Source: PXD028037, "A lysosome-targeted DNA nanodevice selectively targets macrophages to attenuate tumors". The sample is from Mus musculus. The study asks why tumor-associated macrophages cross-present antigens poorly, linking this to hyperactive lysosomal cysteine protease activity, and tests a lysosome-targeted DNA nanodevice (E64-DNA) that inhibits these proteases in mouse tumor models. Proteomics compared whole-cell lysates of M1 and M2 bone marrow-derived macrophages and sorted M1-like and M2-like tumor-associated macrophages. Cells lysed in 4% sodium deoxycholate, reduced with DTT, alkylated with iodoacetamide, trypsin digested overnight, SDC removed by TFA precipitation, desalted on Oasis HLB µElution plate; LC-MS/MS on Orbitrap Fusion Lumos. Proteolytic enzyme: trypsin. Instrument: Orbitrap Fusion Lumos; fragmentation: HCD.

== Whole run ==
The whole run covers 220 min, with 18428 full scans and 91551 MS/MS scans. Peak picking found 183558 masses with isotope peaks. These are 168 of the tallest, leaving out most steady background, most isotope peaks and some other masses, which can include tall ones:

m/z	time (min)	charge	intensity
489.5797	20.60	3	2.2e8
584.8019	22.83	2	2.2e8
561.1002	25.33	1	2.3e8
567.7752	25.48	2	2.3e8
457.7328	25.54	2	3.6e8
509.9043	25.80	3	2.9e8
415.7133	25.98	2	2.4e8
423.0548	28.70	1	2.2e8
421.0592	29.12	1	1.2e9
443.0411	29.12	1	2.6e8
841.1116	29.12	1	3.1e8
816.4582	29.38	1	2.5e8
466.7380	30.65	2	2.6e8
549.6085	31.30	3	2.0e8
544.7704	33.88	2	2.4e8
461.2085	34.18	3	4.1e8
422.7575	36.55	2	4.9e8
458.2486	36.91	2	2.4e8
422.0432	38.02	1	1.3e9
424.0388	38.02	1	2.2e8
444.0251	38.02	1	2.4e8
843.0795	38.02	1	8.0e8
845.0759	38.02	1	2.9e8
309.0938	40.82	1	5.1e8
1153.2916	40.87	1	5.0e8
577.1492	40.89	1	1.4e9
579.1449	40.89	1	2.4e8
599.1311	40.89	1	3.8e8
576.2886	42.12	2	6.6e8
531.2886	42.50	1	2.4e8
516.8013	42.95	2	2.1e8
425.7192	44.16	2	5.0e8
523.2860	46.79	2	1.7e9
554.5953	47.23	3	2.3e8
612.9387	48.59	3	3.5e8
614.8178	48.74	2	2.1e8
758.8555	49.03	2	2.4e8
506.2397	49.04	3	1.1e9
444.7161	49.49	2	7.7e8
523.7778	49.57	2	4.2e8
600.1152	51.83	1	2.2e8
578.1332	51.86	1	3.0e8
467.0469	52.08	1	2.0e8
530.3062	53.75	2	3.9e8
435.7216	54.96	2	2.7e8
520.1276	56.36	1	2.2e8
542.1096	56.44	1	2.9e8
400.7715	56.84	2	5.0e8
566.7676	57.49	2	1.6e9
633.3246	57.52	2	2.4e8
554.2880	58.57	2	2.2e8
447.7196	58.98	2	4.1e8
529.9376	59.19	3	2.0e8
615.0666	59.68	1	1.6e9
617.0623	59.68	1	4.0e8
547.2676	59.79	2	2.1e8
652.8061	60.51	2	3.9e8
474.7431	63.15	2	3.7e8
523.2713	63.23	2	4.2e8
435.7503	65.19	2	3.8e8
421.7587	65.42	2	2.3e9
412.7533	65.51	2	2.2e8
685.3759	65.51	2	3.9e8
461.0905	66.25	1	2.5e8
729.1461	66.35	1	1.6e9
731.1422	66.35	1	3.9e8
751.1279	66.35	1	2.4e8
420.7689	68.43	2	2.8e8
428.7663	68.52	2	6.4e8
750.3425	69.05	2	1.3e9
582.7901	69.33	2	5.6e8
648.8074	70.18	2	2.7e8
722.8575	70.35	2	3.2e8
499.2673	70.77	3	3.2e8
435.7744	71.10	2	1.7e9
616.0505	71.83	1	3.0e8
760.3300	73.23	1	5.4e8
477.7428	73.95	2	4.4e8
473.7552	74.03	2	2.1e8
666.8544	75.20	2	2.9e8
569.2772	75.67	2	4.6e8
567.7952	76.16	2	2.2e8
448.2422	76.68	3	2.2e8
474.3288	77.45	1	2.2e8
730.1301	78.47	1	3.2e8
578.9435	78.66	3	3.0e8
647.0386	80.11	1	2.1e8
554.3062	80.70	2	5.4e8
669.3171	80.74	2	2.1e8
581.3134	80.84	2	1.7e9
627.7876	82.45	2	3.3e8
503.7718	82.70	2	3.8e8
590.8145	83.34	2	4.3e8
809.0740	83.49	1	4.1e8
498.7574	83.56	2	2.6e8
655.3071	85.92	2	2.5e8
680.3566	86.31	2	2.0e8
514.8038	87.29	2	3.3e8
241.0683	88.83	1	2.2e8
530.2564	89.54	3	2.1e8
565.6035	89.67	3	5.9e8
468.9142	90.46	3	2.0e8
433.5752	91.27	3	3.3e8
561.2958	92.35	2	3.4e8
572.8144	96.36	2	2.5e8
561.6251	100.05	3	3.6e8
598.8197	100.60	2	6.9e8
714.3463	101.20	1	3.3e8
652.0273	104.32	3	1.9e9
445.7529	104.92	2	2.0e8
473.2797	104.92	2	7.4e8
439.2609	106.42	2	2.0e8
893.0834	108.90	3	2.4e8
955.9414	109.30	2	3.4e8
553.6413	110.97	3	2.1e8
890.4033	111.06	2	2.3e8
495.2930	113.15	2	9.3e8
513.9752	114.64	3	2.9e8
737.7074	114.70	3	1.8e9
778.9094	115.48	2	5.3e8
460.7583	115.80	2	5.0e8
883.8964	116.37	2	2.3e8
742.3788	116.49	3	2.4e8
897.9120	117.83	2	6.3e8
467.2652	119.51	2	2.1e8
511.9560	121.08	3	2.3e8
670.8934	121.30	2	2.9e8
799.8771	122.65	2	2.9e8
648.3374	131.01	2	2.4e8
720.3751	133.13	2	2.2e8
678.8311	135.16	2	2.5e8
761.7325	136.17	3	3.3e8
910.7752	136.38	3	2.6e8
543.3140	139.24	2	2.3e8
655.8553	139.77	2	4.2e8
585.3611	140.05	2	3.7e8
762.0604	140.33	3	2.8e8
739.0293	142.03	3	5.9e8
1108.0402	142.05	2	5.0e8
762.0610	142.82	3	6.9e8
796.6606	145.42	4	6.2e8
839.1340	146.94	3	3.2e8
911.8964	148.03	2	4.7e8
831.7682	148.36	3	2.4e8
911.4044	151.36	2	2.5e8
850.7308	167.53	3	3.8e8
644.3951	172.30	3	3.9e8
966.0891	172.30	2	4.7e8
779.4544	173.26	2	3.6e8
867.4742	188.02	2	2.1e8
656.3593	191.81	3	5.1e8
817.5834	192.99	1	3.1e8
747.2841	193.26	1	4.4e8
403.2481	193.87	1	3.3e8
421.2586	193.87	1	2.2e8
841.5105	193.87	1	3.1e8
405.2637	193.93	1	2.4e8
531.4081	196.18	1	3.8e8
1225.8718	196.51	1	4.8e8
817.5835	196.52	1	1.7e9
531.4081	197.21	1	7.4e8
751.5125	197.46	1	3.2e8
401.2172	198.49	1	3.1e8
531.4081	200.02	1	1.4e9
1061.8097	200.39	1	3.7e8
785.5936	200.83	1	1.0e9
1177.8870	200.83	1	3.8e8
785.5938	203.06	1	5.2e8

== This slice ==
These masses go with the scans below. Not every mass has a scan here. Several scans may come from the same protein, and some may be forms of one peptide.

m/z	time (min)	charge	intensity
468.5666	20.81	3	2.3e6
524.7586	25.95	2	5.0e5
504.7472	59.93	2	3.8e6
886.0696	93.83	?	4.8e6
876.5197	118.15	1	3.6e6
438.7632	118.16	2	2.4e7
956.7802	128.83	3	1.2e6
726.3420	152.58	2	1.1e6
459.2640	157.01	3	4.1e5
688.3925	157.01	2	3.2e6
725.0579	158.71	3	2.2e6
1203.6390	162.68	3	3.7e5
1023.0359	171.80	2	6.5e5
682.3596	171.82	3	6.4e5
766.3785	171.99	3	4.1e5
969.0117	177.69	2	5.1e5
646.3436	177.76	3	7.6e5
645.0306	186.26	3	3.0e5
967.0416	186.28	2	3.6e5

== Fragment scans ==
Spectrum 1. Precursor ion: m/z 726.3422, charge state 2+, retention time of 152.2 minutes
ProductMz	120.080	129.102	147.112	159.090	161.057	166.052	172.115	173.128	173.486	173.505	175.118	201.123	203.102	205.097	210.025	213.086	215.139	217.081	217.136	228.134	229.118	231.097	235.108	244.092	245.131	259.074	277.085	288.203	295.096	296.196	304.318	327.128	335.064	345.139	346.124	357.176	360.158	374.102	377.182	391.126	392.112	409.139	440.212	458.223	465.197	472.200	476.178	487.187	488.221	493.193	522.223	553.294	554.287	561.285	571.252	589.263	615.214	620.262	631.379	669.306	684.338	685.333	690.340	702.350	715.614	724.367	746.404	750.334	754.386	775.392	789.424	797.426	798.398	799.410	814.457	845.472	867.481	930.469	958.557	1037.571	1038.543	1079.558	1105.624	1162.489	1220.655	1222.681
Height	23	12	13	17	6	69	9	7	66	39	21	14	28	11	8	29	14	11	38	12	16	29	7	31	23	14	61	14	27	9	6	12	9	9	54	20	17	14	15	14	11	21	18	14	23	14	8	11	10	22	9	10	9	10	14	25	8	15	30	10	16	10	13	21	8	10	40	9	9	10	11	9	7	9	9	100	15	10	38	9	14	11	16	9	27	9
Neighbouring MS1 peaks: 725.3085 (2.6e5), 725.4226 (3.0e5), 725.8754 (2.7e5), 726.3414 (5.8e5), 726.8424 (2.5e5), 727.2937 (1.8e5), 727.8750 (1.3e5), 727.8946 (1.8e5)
Candidate: MLDQTLLDLNEM[Oxidation] - high
Source protein: Isoform 2 of Tropomyosin alpha-3 chain (Tpm3, P21107-2) (or a close relative)
Annotation: 166.052 (y1) | 295.096 (y2) | 409.139 (y3) | 522.223 (y4) | 750.334 (y6) | 245.131 (b2) | 360.158 (b3) | 488.221 (b4) | 589.263 (b5) | 702.350 (b6) | 930.469 (b8) | 277.085 (y2-H2O) | 345.139 (y3-CH4SO) | 391.126 (y3-H2O) | 392.112 (y3-NH3) | 458.223 (y4-CH4SO) | 571.252 (b5-H2O) | 684.338 (b6-H2O) | 685.333 (b6-NH3) | 797.426 (b7-H2O) | 798.398 (b7-NH3) | 217.136 (a2) | 357.176 (LDQ internal)
Likely interfering peptide: TEDFIVDTLELR, charge 2, m/z 725.88; its peaks: 175.118 (y1) | 231.097 (b2) | 288.203 (y2) | 346.124 (b3) | 493.193 (b4) | 631.379 (y5) | 746.404 (y6) | 845.472 (y7) | 958.557 (y8) | 1105.624 (y9) | 1220.655 (y10)

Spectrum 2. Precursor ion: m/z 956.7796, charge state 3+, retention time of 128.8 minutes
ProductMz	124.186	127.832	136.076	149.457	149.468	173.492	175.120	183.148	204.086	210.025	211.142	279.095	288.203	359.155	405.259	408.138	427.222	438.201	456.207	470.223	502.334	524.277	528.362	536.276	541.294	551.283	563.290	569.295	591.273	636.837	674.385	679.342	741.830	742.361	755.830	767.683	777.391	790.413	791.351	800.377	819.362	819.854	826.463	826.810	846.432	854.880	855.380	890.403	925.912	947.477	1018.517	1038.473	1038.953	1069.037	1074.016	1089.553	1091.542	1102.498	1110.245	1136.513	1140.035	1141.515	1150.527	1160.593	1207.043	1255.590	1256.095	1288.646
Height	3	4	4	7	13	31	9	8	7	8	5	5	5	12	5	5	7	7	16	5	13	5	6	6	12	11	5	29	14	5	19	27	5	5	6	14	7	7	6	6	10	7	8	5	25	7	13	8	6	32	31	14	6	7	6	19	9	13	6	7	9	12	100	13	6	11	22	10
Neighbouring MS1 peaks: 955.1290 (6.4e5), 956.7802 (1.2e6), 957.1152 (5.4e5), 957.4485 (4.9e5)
Candidate: VGDSPIPGAGAYADDTAGAAAATGDGDTLLR + a sodium ion in place of a proton (+21.982 Da) (site open) - low
Source protein: N(4)-(beta-N-acetylglucosaminyl)-L-asparaginase (Aga, Q64191), if the peptide is right
Annotation: 175.120 (y1) | 288.203 (y2) | 502.334 (y4) | 674.385 (y6) | 846.432 (y8) | 947.477 (y9) | 1018.517 (y10) | 1089.553 (y11) | 1160.593 (y12) | 1288.646 (y14) | 1150.527 (y25²⁺) | 1255.590 (y27²⁺) | 359.155 (b4) | 456.207 (b5) | 569.295 (b6) | 536.276 (y11-H2O²⁺) | 1141.515 (y25-H2O²⁺) | 438.201 (b5-H2O) | 551.283 (b6-H2O) | 541.294 (a6) | 183.148 (PI-CO internal) | 211.142 (PI internal) | 136.076 (immonium Y) | 1256.095 (y27²⁺ iso1)

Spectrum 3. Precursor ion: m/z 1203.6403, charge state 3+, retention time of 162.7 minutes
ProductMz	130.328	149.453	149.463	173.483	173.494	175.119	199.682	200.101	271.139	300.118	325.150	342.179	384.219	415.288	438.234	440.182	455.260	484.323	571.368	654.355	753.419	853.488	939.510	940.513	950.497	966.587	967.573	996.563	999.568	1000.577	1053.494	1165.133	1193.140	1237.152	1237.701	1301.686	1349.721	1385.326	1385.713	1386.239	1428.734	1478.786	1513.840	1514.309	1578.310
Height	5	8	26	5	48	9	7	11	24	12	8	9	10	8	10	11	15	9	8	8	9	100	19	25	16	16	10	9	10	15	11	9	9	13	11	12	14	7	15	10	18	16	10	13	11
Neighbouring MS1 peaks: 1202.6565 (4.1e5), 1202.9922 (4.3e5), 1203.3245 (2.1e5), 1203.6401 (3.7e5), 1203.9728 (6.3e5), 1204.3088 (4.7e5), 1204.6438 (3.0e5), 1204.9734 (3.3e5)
Candidate: AQAALQAVSAVQSGNLSLPGATANEGTLLPGQSPVLR with a sodium ion in place of a proton (+21.982 Da); the site is not settled - low
Source protein: Polypyrimidine tract-binding protein 3 (Ptbp3, Q8BHD7), if the peptide is right
Annotation: 175.119 (y1) | 484.323 (y4) | 853.488 (y8) | 950.497 (y19²⁺) | 1349.721 (y27²⁺) | 1428.734 (y29²⁺) | 200.101 (b2) | 271.139 (b3) | 342.179 (b4) | 455.260 (b5) | 654.355 (b7) | 753.419 (b8) | 325.150 (b4-NH3) | 438.234 (b5-NH3)

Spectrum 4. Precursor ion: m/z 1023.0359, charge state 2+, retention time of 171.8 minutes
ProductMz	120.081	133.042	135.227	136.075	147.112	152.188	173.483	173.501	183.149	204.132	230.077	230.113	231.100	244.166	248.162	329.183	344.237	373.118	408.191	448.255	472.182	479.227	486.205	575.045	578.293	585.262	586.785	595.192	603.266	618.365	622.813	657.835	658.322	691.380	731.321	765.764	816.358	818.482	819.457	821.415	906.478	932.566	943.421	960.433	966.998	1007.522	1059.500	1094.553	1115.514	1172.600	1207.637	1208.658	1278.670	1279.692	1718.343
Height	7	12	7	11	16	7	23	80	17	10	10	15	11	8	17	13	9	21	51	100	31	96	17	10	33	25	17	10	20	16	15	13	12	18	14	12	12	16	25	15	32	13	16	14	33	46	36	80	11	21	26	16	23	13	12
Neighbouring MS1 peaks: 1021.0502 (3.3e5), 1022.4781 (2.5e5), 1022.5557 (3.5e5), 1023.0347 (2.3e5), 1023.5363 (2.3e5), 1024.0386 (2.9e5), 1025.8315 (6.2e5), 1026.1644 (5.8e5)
Candidate: IPC[Carbamidomethyl]DVTEAEVISLGLPFGK - fairly high
Source protein: Polypyrimidine tract-binding protein 3 (Ptbp3, Q8BHD7)
Annotation: 147.112 (y1) | 204.132 (y2) | 448.255 (y4) | 618.365 (y6) | 818.482 (y8) | 486.205 (b4) | 585.262 (b5) | 183.149 (a2) | 120.081 (immonium F) | 133.042 (immonium C(cam))

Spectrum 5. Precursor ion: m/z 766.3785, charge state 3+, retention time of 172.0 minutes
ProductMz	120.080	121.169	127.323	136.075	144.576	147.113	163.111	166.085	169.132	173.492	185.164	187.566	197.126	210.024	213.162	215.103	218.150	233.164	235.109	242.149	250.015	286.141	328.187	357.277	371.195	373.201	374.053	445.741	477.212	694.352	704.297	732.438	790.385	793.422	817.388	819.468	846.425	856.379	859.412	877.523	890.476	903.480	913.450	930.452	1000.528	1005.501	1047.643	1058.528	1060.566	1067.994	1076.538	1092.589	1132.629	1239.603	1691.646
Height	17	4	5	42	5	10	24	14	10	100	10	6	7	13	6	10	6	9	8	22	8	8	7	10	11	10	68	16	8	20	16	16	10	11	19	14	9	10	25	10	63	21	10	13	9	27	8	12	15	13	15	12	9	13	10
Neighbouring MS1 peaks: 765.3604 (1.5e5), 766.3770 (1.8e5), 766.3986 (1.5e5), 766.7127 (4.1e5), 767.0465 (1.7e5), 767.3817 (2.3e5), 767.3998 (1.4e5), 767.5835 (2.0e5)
Candidate: NN[Deamidated]QFQALLQYADPVNAQYAK - low; or N[Deamidated]NQFQALLQYADPVNAQYAK - very low
Source protein: Polypyrimidine tract-binding protein 3 (Ptbp3, Q8BHD7)
Annotation for the leading candidate: 147.113 (y1) | 218.150 (y2) | 694.352 (y6) | 793.422 (y7) | 890.476 (y8) | 445.741 (y8²⁺) | 1005.501 (y9) | 1076.538 (y10) | 1239.603 (y11) | 704.297 (b6) | 817.388 (b7) | 1058.528 (b9) | 913.450 (b8-NH3) | 477.212 (NAQY internal) | 120.080 (immonium F) | 136.075 (immonium Y)

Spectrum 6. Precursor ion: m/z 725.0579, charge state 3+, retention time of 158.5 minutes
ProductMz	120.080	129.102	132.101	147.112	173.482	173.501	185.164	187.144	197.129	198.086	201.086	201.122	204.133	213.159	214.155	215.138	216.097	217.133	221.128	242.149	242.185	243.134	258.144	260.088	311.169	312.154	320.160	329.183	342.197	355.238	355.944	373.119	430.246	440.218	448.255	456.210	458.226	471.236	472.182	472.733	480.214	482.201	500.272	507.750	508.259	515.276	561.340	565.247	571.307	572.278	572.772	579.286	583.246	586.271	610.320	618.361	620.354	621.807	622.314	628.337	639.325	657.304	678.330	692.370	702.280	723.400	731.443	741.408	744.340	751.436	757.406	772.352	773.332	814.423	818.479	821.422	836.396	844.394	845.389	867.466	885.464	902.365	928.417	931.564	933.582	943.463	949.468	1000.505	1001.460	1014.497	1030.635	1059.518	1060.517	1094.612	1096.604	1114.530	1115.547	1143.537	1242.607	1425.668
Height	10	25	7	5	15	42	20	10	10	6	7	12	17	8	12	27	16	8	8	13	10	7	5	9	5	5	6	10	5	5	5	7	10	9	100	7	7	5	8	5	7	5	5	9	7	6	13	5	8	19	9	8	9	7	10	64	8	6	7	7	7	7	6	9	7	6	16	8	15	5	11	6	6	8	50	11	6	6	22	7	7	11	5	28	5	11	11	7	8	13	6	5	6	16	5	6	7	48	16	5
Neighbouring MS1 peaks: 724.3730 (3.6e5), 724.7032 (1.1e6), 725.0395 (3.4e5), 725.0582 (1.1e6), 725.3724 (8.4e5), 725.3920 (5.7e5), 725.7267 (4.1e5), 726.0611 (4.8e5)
Against scan 4, this peptide measures about 128.09 Da heavier. Shared peaks include that scan's y1, y2, y4, y6 and y8.
Candidate: KIPC[Carbamidomethyl]DVTEAEVISLGLPFGK - high
Source protein: Polypyrimidine tract-binding protein 3 (Ptbp3, Q8BHD7)
Annotation: 147.112 (y1) | 204.133 (y2) | 448.255 (y4) | 561.340 (y5) | 618.361 (y6) | 731.443 (y7) | 818.479 (y8) | 931.564 (y9) | 1030.635 (y10) | 242.185 (b2) | 814.423 (b7) | 943.463 (b8) | 1014.497 (b9) | 507.750 (b9²⁺) | 1143.537 (b10) | 572.278 (b10²⁺) | 1242.607 (b11) | 621.807 (b11²⁺) | 129.102 (y1-H2O) | 430.246 (y4-H2O) | 1115.547 (a10) | 258.144 (SLG internal) | 373.119 (PC[Carbamidomethyl]D internal) | 702.280 (PC[Carbamidomethyl]DVTE internal) | 120.080 (immonium F) | 622.314 (b11²⁺ iso1)
Likely interfering peptide: EISQLGISGDITLTSANHAMI, charge 3, m/z 724.37; its peaks: 132.101 (y1) | 243.134 (b2) | 458.226 (b4) | 471.236 (y4) | 571.307 (b5) | 844.394 (y8) | 885.464 (b9)

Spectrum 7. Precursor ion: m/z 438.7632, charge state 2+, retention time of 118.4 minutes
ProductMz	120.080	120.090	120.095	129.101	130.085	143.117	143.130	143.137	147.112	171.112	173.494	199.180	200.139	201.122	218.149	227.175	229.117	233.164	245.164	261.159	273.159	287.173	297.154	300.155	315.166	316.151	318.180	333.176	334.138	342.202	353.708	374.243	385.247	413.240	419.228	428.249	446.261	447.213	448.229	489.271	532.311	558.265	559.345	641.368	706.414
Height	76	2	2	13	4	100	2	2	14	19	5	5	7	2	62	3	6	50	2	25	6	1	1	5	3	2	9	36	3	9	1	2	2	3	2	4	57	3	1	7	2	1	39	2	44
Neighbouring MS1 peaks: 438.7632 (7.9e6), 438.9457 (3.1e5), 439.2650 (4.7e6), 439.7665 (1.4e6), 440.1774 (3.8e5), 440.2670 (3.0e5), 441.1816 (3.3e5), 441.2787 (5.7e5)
Candidate: GLFIIDAK - high
Source protein: Peroxiredoxin-2 (Prdx2, Q61171)
Annotation: 147.112 (y1) | 218.149 (y2) | 333.176 (y3) | 446.261 (y4) | 559.345 (y5) | 706.414 (y6) | 353.708 (y6²⁺) | 171.112 (b2) | 318.180 (b3) | 129.101 (y1-H2O) | 130.085 (y1-NH3) | 200.139 (y2-H2O) | 201.122 (y2-NH3) | 315.166 (y3-H2O) | 316.151 (y3-NH3) | 428.249 (y4-H2O) | 641.368 (b6-H2O) | 143.117 (a2) | 199.180 (II-CO internal) | 227.175 (II internal) | 229.117 (ID internal) | 233.164 (LF-CO internal) | 261.159 (LF internal) | 300.155 (IDA internal) | 342.202 (IID internal) | 374.243 (LFI internal) | 413.240 (IIDA internal) | 489.271 (FIID internal) | 120.080 (immonium F)

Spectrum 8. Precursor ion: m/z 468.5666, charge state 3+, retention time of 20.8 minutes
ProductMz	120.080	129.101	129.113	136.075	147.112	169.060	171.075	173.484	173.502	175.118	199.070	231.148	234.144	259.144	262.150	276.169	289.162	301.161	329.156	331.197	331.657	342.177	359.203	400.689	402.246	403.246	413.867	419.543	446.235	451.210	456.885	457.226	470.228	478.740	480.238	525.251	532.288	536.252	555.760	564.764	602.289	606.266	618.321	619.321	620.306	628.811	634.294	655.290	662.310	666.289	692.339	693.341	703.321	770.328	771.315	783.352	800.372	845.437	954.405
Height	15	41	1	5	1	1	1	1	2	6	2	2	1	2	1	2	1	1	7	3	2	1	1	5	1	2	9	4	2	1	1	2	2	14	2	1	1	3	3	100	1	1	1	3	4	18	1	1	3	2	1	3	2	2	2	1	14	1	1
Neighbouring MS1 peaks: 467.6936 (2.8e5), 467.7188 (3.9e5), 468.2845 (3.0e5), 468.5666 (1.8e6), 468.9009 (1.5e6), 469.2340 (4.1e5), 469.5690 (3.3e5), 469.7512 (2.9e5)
Candidate: FKGDRPPC[Carbamidomethyl]SPSR - high
Source protein: Polypyrimidine tract-binding protein 3 (Ptbp3, Q8BHD7)
Annotation: 175.118 (y1) | 262.150 (y2) | 359.203 (y3) | 446.235 (y4) | 606.266 (y5) | 703.321 (y6) | 800.372 (y7) | 400.689 (y7²⁺) | 478.740 (y8²⁺) | 536.252 (y9²⁺) | 564.764 (y10²⁺) | 628.811 (y11²⁺) | 419.543 (y11³⁺) | 276.169 (b2) | 342.177 (y3-NH3) | 470.228 (y8-NH3²⁺) | 555.760 (y10-H2O²⁺) | 259.144 (b2-NH3) | 329.156 (GDR internal) | 120.080 (immonium F) | 129.113 (immonium R)

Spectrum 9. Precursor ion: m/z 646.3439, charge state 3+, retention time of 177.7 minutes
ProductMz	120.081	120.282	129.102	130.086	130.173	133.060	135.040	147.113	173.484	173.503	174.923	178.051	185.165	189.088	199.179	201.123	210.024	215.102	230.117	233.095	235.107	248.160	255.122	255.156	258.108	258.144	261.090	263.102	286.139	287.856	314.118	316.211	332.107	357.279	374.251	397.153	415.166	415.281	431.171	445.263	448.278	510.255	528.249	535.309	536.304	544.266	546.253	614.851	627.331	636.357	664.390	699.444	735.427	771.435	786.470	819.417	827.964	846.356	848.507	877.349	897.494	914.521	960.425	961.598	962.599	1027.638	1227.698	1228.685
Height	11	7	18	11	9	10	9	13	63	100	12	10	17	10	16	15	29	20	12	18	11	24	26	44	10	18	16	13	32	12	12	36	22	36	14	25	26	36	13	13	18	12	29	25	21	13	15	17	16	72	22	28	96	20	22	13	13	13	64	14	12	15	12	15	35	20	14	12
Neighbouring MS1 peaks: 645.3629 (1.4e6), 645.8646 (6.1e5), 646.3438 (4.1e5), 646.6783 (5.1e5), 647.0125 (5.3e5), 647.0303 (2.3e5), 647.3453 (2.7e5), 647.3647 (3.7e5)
Candidate: EMATISEDVIIVTSSLTK - high
Source protein: Coatomer subunit gamma-2 (Copg2, Q9QXK3)
Annotation: 147.113 (y1) | 248.160 (y2) | 448.278 (y4) | 535.309 (y5) | 636.357 (y6) | 735.427 (y7) | 848.507 (y8) | 961.598 (y9) | 261.090 (b2) | 546.253 (b5) | 877.349 (b8) | 129.102 (y1-H2O) | 130.086 (y1-NH3) | 314.118 (b3-H2O) | 415.166 (b4-H2O) | 528.249 (b5-H2O) | 233.095 (a2) | 332.107 (SED internal)
Likely interfering peptide: DGLLDVVEALQSPLVDKK, charge 3, m/z 647.03; its peaks: 286.139 (b3) | 699.444 (y6) | 786.470 (y7) | 1227.698 (y11)

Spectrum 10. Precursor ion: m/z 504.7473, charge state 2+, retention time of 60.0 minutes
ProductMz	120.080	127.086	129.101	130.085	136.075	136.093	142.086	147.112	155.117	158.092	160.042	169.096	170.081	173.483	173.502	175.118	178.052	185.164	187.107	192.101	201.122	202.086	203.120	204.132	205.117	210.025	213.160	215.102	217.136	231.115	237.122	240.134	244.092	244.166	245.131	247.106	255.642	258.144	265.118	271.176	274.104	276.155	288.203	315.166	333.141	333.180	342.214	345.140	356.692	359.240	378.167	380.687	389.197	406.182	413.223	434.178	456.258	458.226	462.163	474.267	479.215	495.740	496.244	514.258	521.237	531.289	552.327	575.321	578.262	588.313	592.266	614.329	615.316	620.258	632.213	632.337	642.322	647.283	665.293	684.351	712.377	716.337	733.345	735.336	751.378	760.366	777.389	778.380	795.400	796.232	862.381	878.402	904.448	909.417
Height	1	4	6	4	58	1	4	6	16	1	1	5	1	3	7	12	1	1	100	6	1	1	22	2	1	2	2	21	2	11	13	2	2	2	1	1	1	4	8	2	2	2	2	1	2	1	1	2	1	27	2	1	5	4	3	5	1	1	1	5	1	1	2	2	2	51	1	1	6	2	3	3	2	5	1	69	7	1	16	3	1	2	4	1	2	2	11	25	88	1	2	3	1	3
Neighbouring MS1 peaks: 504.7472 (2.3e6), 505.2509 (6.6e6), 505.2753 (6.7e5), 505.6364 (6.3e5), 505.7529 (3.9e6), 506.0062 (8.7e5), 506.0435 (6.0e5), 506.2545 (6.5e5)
Candidate: VMLSGMGEGK - high
Source protein: Gasdermin-D (Gsdmd, Q9D8T2)
Annotation: 147.112 (y1) | 204.132 (y2) | 333.180 (y3) | 521.237 (y5) | 578.262 (y6) | 665.293 (y7) | 778.380 (y8) | 909.417 (y9) | 231.115 (b2) | 862.381 (b9) | 129.101 (y1-H2O) | 130.085 (y1-NH3) | 187.107 (y2-NH3) | 315.166 (y3-H2O) | 647.283 (y7-H2O) | 760.366 (y8-H2O) | 380.687 (y8-H2O²⁺) | 413.223 (b4-H2O) | 203.120 (a2) | 495.740 (prec-H2O²⁺) | 240.134 (LSG-H2O internal) | 244.092 (GEG internal) | 258.144 (LSG internal)
Likely interfering peptide: DVYTGDALR, charge 2, m/z 505.25; its peaks: 175.118 (y1) | 215.102 (b2) | 288.203 (y2) | 359.240 (y3) | 378.167 (b3) | 474.267 (y4) | 479.215 (b4) | 531.289 (y5) | 632.337 (y6) | 795.400 (y7)

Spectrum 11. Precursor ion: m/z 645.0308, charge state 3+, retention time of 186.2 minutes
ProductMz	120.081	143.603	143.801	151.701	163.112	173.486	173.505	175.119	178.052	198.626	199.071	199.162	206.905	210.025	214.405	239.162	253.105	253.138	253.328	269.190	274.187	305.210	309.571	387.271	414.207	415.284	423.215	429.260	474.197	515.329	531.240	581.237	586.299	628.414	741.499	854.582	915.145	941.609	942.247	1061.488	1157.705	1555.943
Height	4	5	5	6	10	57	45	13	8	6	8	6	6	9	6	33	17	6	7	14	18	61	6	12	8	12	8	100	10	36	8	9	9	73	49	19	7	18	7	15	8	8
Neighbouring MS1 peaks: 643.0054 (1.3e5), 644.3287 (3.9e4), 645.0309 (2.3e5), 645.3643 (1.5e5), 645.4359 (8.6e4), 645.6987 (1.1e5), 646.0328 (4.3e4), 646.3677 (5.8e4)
Candidate: QSGAFLATSESLILQLVR - high
Source protein: Isochorismatase domain-containing protein 2A (Isoc2a, P85094)
Annotation: 175.119 (y1) | 274.187 (y2) | 387.271 (y3) | 515.329 (y4) | 628.414 (y5) | 741.499 (y6) | 854.582 (y7) | 941.609 (y8) | 199.071 (b2-NH3) | 474.197 (b5-NH3) | 586.299 (b6-H2O) | 1061.488 (b11-H2O) | 120.081 (immonium F)

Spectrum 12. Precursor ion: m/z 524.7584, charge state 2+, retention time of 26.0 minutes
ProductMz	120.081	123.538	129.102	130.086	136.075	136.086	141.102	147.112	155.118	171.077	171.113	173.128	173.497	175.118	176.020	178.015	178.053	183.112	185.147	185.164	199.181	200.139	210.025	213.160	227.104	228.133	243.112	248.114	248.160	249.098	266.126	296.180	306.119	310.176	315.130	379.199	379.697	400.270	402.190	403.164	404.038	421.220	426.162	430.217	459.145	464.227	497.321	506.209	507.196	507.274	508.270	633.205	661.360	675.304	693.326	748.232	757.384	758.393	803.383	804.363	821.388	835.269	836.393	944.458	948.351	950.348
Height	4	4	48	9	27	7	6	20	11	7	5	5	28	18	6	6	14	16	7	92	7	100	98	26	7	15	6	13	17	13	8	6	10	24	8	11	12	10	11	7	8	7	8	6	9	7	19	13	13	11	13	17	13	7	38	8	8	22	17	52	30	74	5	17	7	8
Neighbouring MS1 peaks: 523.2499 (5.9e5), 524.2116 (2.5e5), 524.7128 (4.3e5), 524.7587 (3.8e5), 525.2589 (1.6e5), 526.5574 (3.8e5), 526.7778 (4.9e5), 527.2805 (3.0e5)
Candidate: NIQGEQMTK - high
Source protein: F-BAR and double SH3 domains protein 2 (Fchsd2, Q3USJ8)
Annotation: 147.112 (y1) | 248.160 (y2) | 379.199 (y3) | 693.326 (y6) | 821.388 (y7) | 228.133 (b2) | 129.102 (y1-H2O) | 130.086 (y1-NH3) | 675.304 (y6-H2O) | 803.383 (y7-H2O) | 804.363 (y7-NH3) | 402.190 (y7-H2O²⁺) | 200.139 (a2) | 315.130 (QGE internal)

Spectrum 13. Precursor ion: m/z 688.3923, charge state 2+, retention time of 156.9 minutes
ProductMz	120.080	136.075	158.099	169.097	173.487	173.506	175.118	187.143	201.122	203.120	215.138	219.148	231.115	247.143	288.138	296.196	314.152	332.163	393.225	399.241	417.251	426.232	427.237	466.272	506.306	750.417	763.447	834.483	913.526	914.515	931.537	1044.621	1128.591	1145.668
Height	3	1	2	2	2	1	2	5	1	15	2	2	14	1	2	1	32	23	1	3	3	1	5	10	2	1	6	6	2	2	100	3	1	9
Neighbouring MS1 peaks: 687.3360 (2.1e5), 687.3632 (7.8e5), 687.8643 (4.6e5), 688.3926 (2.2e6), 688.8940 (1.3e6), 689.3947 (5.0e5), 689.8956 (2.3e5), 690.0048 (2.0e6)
Candidate: MVTIPAGSILAFR - high
Source protein: Gasdermin-D (Gsdmd, Q9D8T2)
Annotation: 175.118 (y1) | 393.225 (y3) | 506.306 (y4) | 763.447 (y7) | 834.483 (y8) | 931.537 (y9) | 466.272 (y9²⁺) | 1044.621 (y10) | 1145.668 (y11) | 231.115 (b2) | 332.163 (b3) | 913.526 (y9-H2O) | 914.515 (y9-NH3) | 314.152 (b3-H2O) | 427.237 (b4-H2O) | 203.120 (a2) | 169.097 (PA internal) | 187.143 (TI-CO internal) | 201.122 (VT internal) | 215.138 (TI internal) | 426.232 (PAGSI internal) | 120.080 (immonium F)

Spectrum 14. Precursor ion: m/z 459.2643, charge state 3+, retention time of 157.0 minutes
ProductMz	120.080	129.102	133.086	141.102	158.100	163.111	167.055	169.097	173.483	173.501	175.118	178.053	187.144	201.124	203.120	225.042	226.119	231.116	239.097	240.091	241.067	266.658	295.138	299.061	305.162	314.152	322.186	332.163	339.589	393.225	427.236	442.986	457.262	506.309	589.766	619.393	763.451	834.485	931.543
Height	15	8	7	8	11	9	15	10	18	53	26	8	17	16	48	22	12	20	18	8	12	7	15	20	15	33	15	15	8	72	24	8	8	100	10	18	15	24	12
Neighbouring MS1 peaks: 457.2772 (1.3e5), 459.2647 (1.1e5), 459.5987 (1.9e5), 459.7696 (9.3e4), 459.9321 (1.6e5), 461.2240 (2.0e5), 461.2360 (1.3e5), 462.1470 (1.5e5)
Same neutral mass as scan 13, at another charge and at about the same time. Recurring here: that scan's b2, b3, y1, y3, y4, y7, y8 and y9.
Candidate: MVTIPAGSILAFR - high
Source protein: Gasdermin-D (Gsdmd, Q9D8T2)
Annotation: 175.118 (y1) | 322.186 (y2) | 393.225 (y3) | 506.309 (y4) | 619.393 (y5) | 763.451 (y7) | 834.485 (y8) | 931.543 (y9) | 231.116 (b2) | 332.163 (b3) | 305.162 (y2-NH3) | 457.262 (y9-H2O²⁺) | 314.152 (b3-H2O) | 427.236 (b4-H2O) | 203.120 (a2) | 141.102 (PA-CO internal) | 169.097 (PA internal) | 201.124 (VT internal) | 226.119 (PAG internal) | 120.080 (immonium F)

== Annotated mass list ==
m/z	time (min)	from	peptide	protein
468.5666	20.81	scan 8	FKGDRPPC[Carbamidomethyl]SPSR	Ptbp3
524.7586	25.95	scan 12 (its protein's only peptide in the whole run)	NIQGEQMTK	Fchsd2 (rests on one peptide)
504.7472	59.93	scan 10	VMLSGMGEGK	Gsdmd
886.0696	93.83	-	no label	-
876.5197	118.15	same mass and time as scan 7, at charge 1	GLFIIDAK	Prdx2
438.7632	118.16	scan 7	GLFIIDAK	Prdx2
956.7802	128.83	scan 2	VGDSPIPGAGAYADDTAGAAAATGDGDTLLR with a sodium ion in place of a proton (+21.982 Da) (unlocalised) (only a guess)	Aga, if the peptide is right
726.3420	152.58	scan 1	MLDQTLLDLNEM[Oxidation]	Tpm3 (or a close relative)
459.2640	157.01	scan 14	MVTIPAGSILAFR	Gsdmd
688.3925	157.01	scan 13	MVTIPAGSILAFR	Gsdmd
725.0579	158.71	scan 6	KIPC[Carbamidomethyl]DVTEAEVISLGLPFGK	Ptbp3
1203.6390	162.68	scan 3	AQAALQAVSAVQSGNLSLPGATANEGTLLPGQSPVLR + a sodium ion in place of a proton (+21.982 Da) (site open) (only a guess)	Ptbp3, if the peptide is right
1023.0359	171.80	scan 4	IPC[Carbamidomethyl]DVTEAEVISLGLPFGK	Ptbp3
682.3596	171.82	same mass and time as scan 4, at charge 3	IPC[Carbamidomethyl]DVTEAEVISLGLPFGK	Ptbp3
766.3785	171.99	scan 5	NN[Deamidated]QFQALLQYADPVNAQYAK (site uncertain)	Ptbp3
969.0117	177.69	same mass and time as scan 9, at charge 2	EMATISEDVIIVTSSLTK	Copg2
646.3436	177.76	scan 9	EMATISEDVIIVTSSLTK	Copg2
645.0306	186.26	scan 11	QSGAFLATSESLILQLVR	Isoc2a
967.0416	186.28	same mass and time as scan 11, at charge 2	QSGAFLATSESLILQLVR	Isoc2a

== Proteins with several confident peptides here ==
- Scans 4, 5, 6 and 8: 4 peptides of Polypyrimidine tract-binding protein 3 (Ptbp3, Q8BHD7). These scans cover residues 19-30, 36-55 and 188-207 of its 523 residues. Scan 3 may belong here too.
- Scans 10, 13 and 14: 2 peptides of Gasdermin-D (Gsdmd, Q9D8T2). These scans cover residues 95-104 and 206-218 of its 487 residues.